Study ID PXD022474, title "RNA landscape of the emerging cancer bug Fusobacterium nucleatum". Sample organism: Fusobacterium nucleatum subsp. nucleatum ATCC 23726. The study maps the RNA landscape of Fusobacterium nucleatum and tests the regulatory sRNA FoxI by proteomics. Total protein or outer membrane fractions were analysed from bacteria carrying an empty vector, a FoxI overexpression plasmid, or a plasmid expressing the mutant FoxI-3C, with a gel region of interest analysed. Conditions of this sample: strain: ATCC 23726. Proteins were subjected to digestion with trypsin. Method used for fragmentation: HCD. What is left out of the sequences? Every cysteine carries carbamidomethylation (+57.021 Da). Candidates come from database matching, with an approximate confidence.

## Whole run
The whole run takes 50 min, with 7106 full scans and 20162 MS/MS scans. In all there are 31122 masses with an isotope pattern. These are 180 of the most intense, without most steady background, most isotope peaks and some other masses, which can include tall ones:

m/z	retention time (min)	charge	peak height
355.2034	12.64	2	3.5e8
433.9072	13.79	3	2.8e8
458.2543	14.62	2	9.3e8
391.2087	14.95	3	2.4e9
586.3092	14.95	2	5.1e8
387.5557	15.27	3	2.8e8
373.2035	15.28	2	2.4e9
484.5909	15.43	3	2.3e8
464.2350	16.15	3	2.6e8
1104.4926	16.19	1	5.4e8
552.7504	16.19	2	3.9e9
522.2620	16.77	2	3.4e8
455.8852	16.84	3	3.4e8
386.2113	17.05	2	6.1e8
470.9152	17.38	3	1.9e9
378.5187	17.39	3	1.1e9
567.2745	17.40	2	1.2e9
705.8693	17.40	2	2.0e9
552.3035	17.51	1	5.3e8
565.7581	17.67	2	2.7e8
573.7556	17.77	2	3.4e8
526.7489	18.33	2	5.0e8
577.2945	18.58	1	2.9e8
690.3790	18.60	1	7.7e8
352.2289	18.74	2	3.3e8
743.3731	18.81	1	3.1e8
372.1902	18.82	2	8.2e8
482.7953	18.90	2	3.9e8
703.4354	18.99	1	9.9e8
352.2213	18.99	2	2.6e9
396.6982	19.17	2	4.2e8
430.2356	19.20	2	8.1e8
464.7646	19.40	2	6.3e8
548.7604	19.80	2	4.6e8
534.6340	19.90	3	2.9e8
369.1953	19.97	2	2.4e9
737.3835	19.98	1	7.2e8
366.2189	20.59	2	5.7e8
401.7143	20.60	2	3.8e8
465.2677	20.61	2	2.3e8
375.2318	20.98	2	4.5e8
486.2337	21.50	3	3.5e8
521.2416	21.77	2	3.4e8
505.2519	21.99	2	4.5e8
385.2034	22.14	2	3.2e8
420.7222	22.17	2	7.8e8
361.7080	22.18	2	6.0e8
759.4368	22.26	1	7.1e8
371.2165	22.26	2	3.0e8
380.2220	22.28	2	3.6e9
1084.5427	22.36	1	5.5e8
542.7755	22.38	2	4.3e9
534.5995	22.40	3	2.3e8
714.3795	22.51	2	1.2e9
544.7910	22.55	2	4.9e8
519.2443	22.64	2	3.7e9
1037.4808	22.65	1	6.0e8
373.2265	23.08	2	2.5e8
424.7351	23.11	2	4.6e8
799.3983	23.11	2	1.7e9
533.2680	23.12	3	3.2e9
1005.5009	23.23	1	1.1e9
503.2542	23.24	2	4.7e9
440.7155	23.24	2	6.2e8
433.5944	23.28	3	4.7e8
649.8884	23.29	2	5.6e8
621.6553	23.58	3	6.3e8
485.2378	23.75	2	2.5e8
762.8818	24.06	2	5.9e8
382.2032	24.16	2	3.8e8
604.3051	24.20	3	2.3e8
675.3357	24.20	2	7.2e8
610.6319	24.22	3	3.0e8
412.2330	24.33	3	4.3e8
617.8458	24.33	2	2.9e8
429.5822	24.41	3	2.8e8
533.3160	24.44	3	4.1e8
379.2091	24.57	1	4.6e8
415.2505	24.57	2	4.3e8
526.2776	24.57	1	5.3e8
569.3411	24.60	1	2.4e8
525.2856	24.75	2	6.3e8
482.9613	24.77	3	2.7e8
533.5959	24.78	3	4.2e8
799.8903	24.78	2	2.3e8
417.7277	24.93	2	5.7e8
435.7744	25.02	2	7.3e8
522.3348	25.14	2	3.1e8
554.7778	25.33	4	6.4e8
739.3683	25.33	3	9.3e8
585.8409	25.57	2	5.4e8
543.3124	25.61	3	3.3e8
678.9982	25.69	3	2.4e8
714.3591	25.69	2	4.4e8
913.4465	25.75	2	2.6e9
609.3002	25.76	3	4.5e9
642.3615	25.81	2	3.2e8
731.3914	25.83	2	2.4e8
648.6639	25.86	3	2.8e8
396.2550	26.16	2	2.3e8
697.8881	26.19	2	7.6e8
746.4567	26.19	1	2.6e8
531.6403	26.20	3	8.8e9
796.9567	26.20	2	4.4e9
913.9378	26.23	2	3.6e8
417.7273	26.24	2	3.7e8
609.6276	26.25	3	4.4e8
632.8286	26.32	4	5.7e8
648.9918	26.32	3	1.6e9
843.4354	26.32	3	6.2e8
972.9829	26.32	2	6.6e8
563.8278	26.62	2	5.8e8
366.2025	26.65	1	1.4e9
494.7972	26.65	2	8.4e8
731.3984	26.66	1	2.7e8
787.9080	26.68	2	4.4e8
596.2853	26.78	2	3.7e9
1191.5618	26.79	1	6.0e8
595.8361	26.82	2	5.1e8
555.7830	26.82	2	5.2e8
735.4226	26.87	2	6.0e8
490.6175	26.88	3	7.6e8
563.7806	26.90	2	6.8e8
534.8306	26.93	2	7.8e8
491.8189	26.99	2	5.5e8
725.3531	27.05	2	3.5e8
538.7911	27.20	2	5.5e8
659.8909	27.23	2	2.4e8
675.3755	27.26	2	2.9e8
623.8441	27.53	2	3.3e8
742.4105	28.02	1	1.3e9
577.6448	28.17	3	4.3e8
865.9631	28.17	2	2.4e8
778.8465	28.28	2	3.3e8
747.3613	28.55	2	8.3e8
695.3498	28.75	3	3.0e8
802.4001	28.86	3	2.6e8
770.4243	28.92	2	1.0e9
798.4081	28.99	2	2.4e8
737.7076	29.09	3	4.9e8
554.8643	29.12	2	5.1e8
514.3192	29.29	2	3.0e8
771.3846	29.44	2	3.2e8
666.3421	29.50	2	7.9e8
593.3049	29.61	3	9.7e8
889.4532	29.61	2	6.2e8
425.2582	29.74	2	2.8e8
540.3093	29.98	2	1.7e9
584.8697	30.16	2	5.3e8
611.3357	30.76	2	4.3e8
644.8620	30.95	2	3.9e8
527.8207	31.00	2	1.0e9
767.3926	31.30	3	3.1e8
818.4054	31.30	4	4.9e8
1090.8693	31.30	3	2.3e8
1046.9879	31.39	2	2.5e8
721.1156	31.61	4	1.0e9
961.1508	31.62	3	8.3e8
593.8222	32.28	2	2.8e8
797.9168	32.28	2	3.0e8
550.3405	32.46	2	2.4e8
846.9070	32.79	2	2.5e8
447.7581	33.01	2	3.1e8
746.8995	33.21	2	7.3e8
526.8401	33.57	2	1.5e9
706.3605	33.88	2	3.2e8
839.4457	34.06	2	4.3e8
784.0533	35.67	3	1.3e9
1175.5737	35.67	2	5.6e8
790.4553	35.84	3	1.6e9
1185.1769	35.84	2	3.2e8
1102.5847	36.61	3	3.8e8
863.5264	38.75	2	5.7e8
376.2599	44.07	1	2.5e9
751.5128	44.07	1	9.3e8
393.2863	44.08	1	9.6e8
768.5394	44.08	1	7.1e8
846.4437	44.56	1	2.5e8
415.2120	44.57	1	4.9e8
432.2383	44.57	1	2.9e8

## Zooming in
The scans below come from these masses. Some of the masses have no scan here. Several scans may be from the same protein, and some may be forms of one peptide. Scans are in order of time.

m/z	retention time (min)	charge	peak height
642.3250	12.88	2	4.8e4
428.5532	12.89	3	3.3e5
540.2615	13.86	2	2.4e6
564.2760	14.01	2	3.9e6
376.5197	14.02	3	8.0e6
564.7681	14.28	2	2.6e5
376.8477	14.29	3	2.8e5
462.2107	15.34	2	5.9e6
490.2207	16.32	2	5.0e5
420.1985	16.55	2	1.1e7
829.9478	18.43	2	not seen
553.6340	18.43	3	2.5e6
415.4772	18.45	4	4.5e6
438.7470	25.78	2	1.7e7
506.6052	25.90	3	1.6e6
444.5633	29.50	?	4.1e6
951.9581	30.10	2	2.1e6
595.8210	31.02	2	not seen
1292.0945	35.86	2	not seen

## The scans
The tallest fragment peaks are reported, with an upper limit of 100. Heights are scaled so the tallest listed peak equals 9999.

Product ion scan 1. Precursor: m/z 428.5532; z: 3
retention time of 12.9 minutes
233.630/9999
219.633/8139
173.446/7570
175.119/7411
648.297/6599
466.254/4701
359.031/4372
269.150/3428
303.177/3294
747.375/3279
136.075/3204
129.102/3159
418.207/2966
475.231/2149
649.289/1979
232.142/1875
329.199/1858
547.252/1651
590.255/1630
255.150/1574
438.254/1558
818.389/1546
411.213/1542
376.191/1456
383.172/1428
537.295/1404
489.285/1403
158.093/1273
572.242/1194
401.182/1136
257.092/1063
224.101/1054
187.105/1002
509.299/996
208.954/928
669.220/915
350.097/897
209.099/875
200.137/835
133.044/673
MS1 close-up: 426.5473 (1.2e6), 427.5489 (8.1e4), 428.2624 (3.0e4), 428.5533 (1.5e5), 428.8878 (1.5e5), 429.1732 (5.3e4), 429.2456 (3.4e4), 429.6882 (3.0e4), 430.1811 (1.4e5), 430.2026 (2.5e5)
Best hit: RATHAVTENER 99%
Interpreted peaks:
y1-NH3 158.093
y1 175.119
b4²⁺ 233.630
b5²⁺ 269.150
b3 329.199
y3-NH3 401.182
y3 418.207
b4 466.254
a5 509.299
b5 537.295
y4 547.252
y5 648.297
y6 747.375
y7 818.389

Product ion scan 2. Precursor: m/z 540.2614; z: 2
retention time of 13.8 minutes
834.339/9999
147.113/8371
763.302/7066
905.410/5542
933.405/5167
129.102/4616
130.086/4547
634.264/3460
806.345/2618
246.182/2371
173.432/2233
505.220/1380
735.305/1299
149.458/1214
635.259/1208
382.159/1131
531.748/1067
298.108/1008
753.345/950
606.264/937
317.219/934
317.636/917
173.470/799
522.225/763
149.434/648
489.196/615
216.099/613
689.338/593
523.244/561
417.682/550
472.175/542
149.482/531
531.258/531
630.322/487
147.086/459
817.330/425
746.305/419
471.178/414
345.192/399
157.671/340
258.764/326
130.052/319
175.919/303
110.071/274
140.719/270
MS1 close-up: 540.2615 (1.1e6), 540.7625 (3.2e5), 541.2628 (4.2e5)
Best hit: RTSCEEAVK 99%
Interpreted peaks:
y1-H2O 129.102
y1-NH3 130.086
y1 147.113
y2 246.182
y3 317.219
b5²⁺ 317.636
b3 345.192
b6²⁺ 382.159
b7²⁺ 417.682
b4 505.220
p-H2O²⁺ 531.258
p-NH3²⁺ 531.748
a5 606.264
b5 634.264
b6 763.302
a7 806.345
b7-NH3 817.330
b7 834.339
y8-H2O 905.410
b8 933.405

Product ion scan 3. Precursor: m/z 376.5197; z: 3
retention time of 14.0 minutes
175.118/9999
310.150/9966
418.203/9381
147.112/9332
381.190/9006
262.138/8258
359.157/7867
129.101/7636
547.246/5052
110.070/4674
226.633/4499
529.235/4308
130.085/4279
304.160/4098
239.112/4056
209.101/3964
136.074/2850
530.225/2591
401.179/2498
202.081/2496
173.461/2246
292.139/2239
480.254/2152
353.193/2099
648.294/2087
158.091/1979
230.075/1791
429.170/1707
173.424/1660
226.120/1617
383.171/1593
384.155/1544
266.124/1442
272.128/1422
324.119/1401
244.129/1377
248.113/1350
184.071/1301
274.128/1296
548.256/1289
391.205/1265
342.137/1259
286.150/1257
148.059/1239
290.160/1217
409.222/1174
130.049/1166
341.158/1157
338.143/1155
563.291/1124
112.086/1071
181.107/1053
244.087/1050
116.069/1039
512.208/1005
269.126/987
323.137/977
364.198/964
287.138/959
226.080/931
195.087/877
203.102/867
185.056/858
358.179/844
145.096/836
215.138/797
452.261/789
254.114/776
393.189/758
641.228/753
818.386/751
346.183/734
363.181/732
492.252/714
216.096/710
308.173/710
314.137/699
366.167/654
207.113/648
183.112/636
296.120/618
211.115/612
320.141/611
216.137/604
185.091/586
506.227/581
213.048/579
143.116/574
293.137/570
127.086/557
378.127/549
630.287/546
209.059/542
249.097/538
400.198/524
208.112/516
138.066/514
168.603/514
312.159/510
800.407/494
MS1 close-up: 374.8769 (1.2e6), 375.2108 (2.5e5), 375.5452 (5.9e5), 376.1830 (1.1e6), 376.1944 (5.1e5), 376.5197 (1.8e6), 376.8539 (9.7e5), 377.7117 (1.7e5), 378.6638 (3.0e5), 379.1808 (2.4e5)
Compared with scan 1, this peptide measures about 156.10 Da lighter. Recurring here: scan 1's y1, y3, y4 and y5. Shifted by that mass: that scan's b4 to 310.150 (b3 here), b5 to 381.190 (b4 here).
Best hit: ATHAVTENER 99%
Interpreted peaks:
Imm-H 110.070
Imm-R-NH3 112.086
a2 145.096
y1-NH3 158.091
y1 175.118
y4²⁺ 274.128
y2-H2O 286.150
y2-NH3 287.138
b3-H2O 292.139
y2 304.160
internal-HAV 308.173
b3 310.150
a4 353.193
b4-H2O 363.181
b4 381.190
y3-H2O 400.198
y3-NH3 401.179
y3 418.203
a5 452.261
b5 480.254
y4-H2O 529.235
y4-NH3 530.225
y4 547.246
b6-H2O 563.291
y5-H2O 630.287
y5 648.294

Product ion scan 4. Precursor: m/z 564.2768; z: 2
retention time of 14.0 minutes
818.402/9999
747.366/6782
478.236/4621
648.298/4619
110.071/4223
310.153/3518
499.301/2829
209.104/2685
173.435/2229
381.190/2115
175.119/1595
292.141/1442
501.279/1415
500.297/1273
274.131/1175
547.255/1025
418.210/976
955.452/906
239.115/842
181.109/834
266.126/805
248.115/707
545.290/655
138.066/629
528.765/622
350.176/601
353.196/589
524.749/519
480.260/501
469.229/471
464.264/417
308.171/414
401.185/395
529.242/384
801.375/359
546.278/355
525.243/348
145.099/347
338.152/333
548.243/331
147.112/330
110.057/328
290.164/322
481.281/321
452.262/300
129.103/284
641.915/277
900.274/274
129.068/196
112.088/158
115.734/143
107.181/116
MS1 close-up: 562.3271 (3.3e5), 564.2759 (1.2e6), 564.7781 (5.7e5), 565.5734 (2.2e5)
The same neutral mass as scan 3, in a different charge state and at about the same time. Shared peaks include that scan's b3, b4, b5, y1, y3, y4 and y5.
Best hit: ATHAVTENER 99%
Interpreted peaks:
Imm-H 110.071
Imm-R-NH3 112.088
a2 145.099
y1 175.119
internal-HA-CO 181.109
internal-HA 209.104
internal-TH 239.115
b3-H2O 292.141
internal-HAV 308.171
b3 310.153
a4 353.196
b4 381.190
y3-NH3 401.185
y3 418.210
a5 452.262
y8-H2O²⁺ 469.229
y8²⁺ 478.236
b5 480.260
y9²⁺ 528.765
y4-H2O 529.242
y4 547.255
y5 648.298
y6 747.366
y7-NH3 801.375
y7 818.402
y8 955.452

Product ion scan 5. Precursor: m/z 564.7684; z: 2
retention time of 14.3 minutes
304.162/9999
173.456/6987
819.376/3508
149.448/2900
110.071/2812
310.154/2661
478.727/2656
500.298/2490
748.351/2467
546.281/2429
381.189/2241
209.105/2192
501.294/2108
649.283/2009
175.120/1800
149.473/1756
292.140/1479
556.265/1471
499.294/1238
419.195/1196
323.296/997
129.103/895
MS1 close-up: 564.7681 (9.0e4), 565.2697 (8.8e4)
Against scan 4, this peptide measures about 0.98 Da heavier. Shared peaks include that scan's b3, b4 and y1. Moved by the same mass, divided by the ion's charge: that scan's y3 to 419.195, y5 to 649.283, y6 to 748.351, y7 to 819.376, y8²⁺ to 478.727.
Best hit: ATHAVTEN[Deamidated]ER 99%
Interpreted peaks:
Imm-H 110.071
y1 175.120
internal-HA 209.105
b3-H2O 292.140
y2 304.162
b3 310.154
b4 381.189
y3 419.195
y8²⁺ 478.727
p-NH3²⁺ 556.265
y5 649.283
y6 748.351
y7 819.376

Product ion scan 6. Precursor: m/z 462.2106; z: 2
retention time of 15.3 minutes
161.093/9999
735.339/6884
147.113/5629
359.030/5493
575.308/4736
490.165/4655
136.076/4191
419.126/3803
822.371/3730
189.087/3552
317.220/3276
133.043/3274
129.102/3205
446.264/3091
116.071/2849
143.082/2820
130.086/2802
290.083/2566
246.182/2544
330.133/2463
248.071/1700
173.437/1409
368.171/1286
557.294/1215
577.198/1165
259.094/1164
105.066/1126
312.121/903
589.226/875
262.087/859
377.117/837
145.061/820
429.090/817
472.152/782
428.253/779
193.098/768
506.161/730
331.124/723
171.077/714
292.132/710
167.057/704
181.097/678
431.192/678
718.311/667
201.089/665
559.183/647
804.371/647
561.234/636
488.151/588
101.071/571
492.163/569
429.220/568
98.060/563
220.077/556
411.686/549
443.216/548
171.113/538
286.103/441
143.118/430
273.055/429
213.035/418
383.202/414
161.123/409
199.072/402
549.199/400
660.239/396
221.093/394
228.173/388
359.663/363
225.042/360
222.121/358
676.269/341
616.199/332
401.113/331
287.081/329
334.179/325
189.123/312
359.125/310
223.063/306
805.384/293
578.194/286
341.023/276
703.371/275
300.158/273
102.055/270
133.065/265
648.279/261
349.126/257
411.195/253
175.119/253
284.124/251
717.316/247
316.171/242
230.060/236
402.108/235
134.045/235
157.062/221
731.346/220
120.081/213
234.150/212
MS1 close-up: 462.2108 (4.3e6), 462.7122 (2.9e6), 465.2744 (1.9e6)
Relative to scan 2, this peptide measures about 156.10 Da lighter. Recurring here: that scan's y1, y2 and y3. Shifted by that mass: that scan's b3 to 189.087 (b2 here).
Best hit: TSCEEAVK 99%
Interpreted peaks:
Imm-E 102.055
y1-H2O 129.102
y1-NH3 130.086
Imm-C(cam) 133.043
Imm-C(cam) iso1 134.045
internal-AV-CO 143.118
y1 147.113
a2 161.093
b2-H2O 171.077
internal-AV 171.113
b2 189.087
internal-EA 201.089
internal-SC-CO 220.077
y2-H2O 228.173
internal-SC-H2O 230.060
y2 246.182
internal-SC 248.071
internal-EE 259.094
internal-CE-CO 262.087
internal-CE 290.083
internal-EAV 300.158
internal-EEA-H2O 312.121
y3 317.220
internal-EEA 330.133
y6-NH3²⁺ 359.663
y6²⁺ 368.171
internal-SCE 377.117
internal-CEE-H2O 401.113
y7²⁺ 411.686
internal-CEE 419.126
y4-H2O 428.253
y4 446.264
internal-CEEA 490.165
internal-SCEE 506.161
y5-H2O 557.294
y5 575.308
b6-H2O 660.239
y6-NH3 718.311
y6 735.339
y7-H2O 804.371
y7 822.371

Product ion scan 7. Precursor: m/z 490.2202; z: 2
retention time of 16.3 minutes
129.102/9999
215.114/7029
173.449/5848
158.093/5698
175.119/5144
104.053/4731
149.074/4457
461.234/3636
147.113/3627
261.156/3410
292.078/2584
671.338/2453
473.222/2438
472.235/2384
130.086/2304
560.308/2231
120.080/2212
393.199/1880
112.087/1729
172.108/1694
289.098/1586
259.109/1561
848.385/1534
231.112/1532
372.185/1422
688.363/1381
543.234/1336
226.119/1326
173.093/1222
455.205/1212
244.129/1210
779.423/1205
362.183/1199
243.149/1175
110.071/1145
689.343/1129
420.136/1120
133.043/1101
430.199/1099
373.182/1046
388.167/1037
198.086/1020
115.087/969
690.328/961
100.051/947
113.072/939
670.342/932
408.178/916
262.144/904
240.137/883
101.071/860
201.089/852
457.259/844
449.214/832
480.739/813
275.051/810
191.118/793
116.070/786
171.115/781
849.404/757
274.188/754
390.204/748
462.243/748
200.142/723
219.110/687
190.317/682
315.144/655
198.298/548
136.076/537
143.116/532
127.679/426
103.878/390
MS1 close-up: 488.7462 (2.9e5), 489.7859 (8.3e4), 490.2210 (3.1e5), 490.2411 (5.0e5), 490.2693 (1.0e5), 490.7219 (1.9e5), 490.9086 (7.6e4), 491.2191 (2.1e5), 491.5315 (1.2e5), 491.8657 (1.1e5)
Best hit: MCQVAENK 99%
Interpreted peaks:
Imm-Q 101.071
Imm-M 104.053
y1-H2O 129.102
y1-NH3 130.086
Imm-C(cam) 133.043
y1 147.113
y2-NH3 244.129
y2 261.156
b2 292.078
y3-H2O 372.185
internal-CQV 388.167
y3 390.204
b3 420.136
y4 461.234
y5 560.308
y6-H2O 670.342
y6-NH3 671.338
y6 688.363
y7 848.385

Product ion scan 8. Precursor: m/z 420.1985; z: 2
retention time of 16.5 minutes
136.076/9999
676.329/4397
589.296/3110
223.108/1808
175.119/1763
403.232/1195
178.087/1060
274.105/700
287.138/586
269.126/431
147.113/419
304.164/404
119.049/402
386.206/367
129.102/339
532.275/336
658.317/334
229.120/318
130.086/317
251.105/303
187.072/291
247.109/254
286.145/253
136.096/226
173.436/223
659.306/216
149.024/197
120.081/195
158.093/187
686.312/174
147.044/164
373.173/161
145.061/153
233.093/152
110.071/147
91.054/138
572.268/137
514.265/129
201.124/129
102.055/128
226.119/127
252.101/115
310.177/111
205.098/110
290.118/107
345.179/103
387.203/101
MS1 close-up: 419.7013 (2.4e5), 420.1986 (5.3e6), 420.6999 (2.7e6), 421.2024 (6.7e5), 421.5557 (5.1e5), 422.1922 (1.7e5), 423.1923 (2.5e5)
Best hit: YSGEVER 99%
Interpreted peaks:
Imm-E 102.055
Imm-Y 136.076
internal-SG 145.061
y1-NH3 158.093
y1 175.119
internal-GE 187.072
internal-EV-CO 201.124
a2 223.108
internal-EV 229.120
b2-H2O 233.093
b2 251.105
internal-SGE 274.105
y5-H2O²⁺ 286.145
y2-NH3 287.138
b3-H2O 290.118
y2 304.164
internal-SGEV 373.173
y3-NH3 386.206
y3 403.232
y4-H2O 514.265
y4 532.275
y5-NH3 572.268
y5 589.296
y6-H2O 658.317
y6-NH3 659.306
y6 676.329

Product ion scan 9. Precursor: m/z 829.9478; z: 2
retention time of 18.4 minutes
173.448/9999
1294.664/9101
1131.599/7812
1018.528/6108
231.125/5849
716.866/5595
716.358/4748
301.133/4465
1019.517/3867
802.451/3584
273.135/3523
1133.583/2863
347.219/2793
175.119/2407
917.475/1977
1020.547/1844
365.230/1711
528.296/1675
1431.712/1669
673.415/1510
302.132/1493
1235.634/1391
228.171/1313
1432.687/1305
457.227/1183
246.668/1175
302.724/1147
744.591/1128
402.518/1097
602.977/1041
Best hit: VKHYITDEEQLKR 99%
Interpreted peaks:
y1 175.119
b2 228.171
b3-H2O 347.219
b3 365.230
b4 528.296
y11²⁺ 716.358
y11²⁺ iso1 716.866
y6 802.451
y7 917.475
y8 1018.528
y9 1131.599
y10 1294.664
y11 1431.712

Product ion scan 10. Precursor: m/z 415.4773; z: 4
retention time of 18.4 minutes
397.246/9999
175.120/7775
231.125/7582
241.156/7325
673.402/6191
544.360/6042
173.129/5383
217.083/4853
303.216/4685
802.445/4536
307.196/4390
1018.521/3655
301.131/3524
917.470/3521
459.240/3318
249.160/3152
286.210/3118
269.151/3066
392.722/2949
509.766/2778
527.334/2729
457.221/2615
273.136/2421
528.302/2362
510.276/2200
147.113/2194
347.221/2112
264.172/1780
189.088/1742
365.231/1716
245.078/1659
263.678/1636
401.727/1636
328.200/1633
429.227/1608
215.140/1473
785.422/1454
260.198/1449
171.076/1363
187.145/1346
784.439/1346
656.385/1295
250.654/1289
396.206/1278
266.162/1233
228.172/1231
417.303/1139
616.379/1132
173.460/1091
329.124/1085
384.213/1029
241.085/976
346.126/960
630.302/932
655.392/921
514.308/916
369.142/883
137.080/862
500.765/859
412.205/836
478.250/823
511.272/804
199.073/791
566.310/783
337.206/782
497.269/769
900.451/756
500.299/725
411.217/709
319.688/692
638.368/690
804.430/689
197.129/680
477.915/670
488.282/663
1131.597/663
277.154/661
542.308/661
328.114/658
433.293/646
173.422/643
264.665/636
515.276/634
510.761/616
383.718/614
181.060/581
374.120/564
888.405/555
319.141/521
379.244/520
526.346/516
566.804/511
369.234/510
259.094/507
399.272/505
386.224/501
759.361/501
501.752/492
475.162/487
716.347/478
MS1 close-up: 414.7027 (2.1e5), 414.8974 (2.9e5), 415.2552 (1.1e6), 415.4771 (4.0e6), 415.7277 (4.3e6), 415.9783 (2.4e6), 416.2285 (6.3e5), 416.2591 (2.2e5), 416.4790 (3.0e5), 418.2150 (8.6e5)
The same neutral mass as scan 9, at another charge and at about the same time. Shared peaks include scan 9's b2, b3, y1, y6, y7, y8 and y9.
Best hit: VKHYITDEEQLKR 99%
Interpreted peaks:
y1 175.120
internal-IT-CO 187.145
internal-TD-CO 189.088
internal-IT-H2O 197.129
internal-TD-H2O 199.073
internal-IT 215.140
internal-TD 217.083
b2 228.172
internal-EE-H2O 241.085
internal-DE 245.078
internal-YI-CO 249.160
internal-EE 259.094
y4-NH3²⁺ 264.172
internal-KH 266.162
internal-HY-CO 273.136
internal-YI 277.154
internal-HY 301.131
y2 303.216
internal-TDE-H2O 328.114
y5-H2O²⁺ 328.200
y5²⁺ 337.206
internal-TDE 346.126
b3-H2O 347.221
b3 365.231
internal-DEE 374.120
y6-H2O²⁺ 392.722
y3-NH3 399.272
y6²⁺ 401.727
b7²⁺ 429.227
y7²⁺ 459.240
y11³⁺ 477.915
y11³⁺ iso1 478.250
y8²⁺ 509.766
b4-NH3 511.272
y4-H2O 526.346
y4-NH3 527.334
internal-KHYI 542.308
y4 544.360
y9²⁺ 566.310
y5-H2O 655.392
y5 673.402
y6-H2O 784.439
y6-NH3 785.422
y6 802.445
y7-NH3 900.451
y7 917.470
y8 1018.521
y9 1131.597

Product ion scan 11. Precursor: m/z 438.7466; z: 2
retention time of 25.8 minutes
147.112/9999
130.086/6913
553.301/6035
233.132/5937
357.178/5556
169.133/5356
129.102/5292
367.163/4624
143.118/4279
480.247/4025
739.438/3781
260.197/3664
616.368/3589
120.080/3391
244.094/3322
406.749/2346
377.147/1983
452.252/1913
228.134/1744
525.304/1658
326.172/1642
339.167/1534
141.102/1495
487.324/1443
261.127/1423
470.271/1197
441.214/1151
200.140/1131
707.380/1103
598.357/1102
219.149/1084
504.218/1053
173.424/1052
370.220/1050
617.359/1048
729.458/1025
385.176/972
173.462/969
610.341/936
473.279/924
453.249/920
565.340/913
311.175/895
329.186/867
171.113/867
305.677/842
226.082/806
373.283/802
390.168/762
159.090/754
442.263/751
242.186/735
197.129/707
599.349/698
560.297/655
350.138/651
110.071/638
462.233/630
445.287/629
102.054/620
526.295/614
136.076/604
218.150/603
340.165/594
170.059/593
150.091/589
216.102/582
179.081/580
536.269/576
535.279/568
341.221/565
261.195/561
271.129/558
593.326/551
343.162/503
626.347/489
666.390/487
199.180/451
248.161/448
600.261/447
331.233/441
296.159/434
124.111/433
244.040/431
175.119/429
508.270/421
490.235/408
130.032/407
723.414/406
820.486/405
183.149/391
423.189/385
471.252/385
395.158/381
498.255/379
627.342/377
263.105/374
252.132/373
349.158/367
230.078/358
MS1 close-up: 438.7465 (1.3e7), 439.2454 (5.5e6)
Best hit: M[Oxidation]LENLIK 99%
Interpreted peaks:
Imm-E 102.054
y1-H2O 129.102
y1-NH3 130.086
y1 147.112
b2-CH4SO 197.129
a2 233.132
y2-H2O 242.186
y2 260.197
b2 261.127
b3-CH4SO 326.172
internal-LEN-H2O 339.167
internal-NLI 341.221
internal-LEN 357.178
y3 373.283
b3 390.168
p-CH4SO²⁺ 406.749
y4 487.324
b4 504.218
b5-CH4SO 553.301
y5-H2O 598.357
y5-NH3 599.349
b5-NH3 600.261
y5 616.368
y6 729.458

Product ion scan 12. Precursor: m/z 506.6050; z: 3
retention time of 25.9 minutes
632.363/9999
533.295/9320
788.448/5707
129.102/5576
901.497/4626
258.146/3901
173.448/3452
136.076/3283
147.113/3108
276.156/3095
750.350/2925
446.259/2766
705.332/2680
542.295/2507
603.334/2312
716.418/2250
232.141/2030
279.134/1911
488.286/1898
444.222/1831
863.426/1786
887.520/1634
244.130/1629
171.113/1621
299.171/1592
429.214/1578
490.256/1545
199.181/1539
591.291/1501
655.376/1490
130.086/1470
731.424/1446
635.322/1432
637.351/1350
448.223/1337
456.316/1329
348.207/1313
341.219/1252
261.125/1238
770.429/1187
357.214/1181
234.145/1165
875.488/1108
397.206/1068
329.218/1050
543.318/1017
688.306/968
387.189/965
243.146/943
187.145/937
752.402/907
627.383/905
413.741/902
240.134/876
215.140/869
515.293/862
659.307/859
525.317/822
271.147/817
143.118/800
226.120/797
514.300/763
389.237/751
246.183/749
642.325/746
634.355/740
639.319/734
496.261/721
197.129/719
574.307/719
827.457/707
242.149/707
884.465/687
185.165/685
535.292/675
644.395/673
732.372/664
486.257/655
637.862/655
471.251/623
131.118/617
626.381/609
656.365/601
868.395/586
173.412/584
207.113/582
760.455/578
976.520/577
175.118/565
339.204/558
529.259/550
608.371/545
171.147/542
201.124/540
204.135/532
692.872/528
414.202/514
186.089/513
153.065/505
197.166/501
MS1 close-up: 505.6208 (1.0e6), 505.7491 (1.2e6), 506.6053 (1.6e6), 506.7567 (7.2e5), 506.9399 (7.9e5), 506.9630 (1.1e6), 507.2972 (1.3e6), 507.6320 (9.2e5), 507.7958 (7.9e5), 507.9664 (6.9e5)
Best hit: KDNAILLDCNTLK 90%
Interpreted peaks:
y1-H2O 129.102
y1-NH3 130.086
y1 147.113
b2-H2O 226.120
b2 244.130
b4 429.214
a5 514.300
b5 542.295
a6 627.383
y5 635.322
b6 655.376
y6 750.350
y7 863.426
y8 976.520
Probable second peptide in the scan: KITISTSGVVSGIEK, 3+, precursor 506.96. Ions: y2 276.156, y4 446.259, b4 456.316, y5 533.295, y6 632.363, y9 875.488, b9 887.520

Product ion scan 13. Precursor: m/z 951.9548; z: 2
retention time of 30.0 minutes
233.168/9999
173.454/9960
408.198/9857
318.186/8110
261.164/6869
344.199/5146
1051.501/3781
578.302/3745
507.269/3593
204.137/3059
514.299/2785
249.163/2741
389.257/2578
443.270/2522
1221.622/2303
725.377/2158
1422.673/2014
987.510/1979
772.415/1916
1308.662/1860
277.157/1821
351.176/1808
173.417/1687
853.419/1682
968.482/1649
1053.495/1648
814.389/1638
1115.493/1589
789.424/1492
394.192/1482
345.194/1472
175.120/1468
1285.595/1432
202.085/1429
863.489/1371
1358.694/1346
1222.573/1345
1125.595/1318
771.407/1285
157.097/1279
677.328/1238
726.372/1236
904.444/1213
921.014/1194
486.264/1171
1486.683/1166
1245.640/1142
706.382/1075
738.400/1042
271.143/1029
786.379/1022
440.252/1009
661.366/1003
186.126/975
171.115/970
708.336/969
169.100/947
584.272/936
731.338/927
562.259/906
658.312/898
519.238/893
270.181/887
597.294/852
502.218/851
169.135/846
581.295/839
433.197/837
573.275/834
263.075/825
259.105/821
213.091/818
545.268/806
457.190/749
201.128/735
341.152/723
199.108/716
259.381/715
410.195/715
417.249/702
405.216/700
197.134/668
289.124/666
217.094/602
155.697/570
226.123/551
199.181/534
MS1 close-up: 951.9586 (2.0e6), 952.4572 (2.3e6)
Best hit: FIGVNSGIM[Oxidation]DQFAVGM[Oxidation]GK 99%
Interpreted peaks:
y2-H2O 186.126
y2 204.137
a2 233.168
internal-NSG 259.105
b2 261.164
internal-GVN 271.143
b3 318.186
y4-CH4SO 344.199
y3 351.176
a4 389.257
y4 408.198
b4 417.249
y5-CH4SO 443.270
y5 507.269
y6 578.302
b7-NH3 658.312
y7-NH3 708.336
y7 725.377
b8-NH3 771.407
y8 853.419
y9 968.482
y10-CH4SO 1051.501
y10 1115.493
y12 1285.595
y14 1486.683

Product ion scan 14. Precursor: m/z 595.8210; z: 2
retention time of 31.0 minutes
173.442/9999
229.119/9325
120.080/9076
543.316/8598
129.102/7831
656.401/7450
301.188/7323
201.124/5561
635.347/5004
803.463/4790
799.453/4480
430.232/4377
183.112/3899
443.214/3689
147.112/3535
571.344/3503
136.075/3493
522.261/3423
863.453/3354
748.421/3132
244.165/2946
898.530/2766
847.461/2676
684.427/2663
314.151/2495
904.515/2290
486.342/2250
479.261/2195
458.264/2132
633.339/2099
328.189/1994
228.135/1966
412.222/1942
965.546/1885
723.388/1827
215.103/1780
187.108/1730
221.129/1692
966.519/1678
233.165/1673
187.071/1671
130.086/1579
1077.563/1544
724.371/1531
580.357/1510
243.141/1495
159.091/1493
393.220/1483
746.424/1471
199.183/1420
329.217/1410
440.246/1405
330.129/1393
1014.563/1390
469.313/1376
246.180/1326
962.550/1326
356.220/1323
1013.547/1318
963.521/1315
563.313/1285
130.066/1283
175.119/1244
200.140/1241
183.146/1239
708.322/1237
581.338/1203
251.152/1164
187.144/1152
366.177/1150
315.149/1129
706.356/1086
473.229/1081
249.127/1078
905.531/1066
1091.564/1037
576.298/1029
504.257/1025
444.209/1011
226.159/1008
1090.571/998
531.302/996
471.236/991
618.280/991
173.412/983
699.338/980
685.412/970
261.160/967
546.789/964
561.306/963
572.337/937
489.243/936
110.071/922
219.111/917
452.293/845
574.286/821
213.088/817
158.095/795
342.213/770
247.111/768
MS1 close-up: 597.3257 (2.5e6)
Best hit: LDVDIIEM[Oxidation]VK 99%
Interpreted peaks:
y1-H2O 129.102
y1-NH3 130.086
y1 147.112
a2 201.124
b2 229.119
y2 246.180
b3 328.189
y3-CH4SO 329.217
internal-DVD 330.129
internal-IIE 356.220
y3 393.220
b4 443.214
y4-CH4SO 458.264
y4-H2O 504.257
y4 522.261
y5-CH4SO 571.344
y5 635.347
y6-CH4SO 684.427
y6 748.421
y7-CH4SO 799.453
y7 863.453
y8-CH4SO 898.530
y9-CH4SO 1013.547
y9 1077.563

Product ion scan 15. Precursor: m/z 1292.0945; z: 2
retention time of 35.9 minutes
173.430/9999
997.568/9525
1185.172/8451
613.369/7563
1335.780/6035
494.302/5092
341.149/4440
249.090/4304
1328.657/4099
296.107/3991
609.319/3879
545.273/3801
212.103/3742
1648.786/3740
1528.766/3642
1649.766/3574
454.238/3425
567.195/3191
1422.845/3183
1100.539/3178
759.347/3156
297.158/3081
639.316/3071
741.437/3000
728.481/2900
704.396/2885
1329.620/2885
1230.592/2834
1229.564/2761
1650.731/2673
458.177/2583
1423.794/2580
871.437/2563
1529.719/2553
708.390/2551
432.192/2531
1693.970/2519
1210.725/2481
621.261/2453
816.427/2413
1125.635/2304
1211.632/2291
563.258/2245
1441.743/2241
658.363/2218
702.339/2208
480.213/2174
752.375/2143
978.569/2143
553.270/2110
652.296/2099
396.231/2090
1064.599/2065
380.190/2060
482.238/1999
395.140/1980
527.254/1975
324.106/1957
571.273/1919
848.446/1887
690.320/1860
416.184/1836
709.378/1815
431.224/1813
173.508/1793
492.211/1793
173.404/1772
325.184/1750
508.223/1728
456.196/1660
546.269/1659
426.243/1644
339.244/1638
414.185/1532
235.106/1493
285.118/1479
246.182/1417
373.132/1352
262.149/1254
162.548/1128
Best hit: M[Oxidation]TGAGFGGCTVSIVENDYVDSFIK 90%
Interpreted peaks:
b2 249.090
y4 494.302
y5 609.319
y6 708.390
y9 1100.539
y10 1229.564
y11 1328.657
y12 1441.743
y13 1528.766

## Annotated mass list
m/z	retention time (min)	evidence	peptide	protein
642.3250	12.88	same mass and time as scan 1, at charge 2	RATHAVTENER	galK
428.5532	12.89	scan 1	RATHAVTENER	galK
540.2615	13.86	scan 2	RTSCEEAVK	galK
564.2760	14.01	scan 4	ATHAVTENER	galK
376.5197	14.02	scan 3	ATHAVTENER	galK
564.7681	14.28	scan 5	ATHAVTEN[Deamidated]ER	galK
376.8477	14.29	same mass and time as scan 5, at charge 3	ATHAVTEN[Deamidated]ER	galK
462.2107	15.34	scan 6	TSCEEAVK	galK
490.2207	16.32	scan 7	MCQVAENK	galK
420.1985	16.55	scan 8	YSGEVER	galK
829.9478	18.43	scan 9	VKHYITDEEQLKR	galK
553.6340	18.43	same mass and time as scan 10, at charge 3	VKHYITDEEQLKR	galK
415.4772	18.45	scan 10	VKHYITDEEQLKR	galK
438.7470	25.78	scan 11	M[Oxidation]LENLIK	galK
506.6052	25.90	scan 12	KDNAILLDCNTLK	galK
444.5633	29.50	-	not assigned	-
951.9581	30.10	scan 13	FIGVNSGIM[Oxidation]DQFAVGM[Oxidation]GK	galK
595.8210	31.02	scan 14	LDVDIIEM[Oxidation]VK	galK
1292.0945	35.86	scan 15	M[Oxidation]TGAGFGGCTVSIVENDYVDSFIK	galK

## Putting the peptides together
- Scans 1, 2, 3, 4, 5, 6, 7, 8, 9, 10, 11, 12, 13, 14 and 15: 12 peptides of Galactokinase (galK, Q8RHD0). These scans cover residues 1-7, 15-21, 147-195, 228-236, 259-281 and 337-360 of its 389 residues.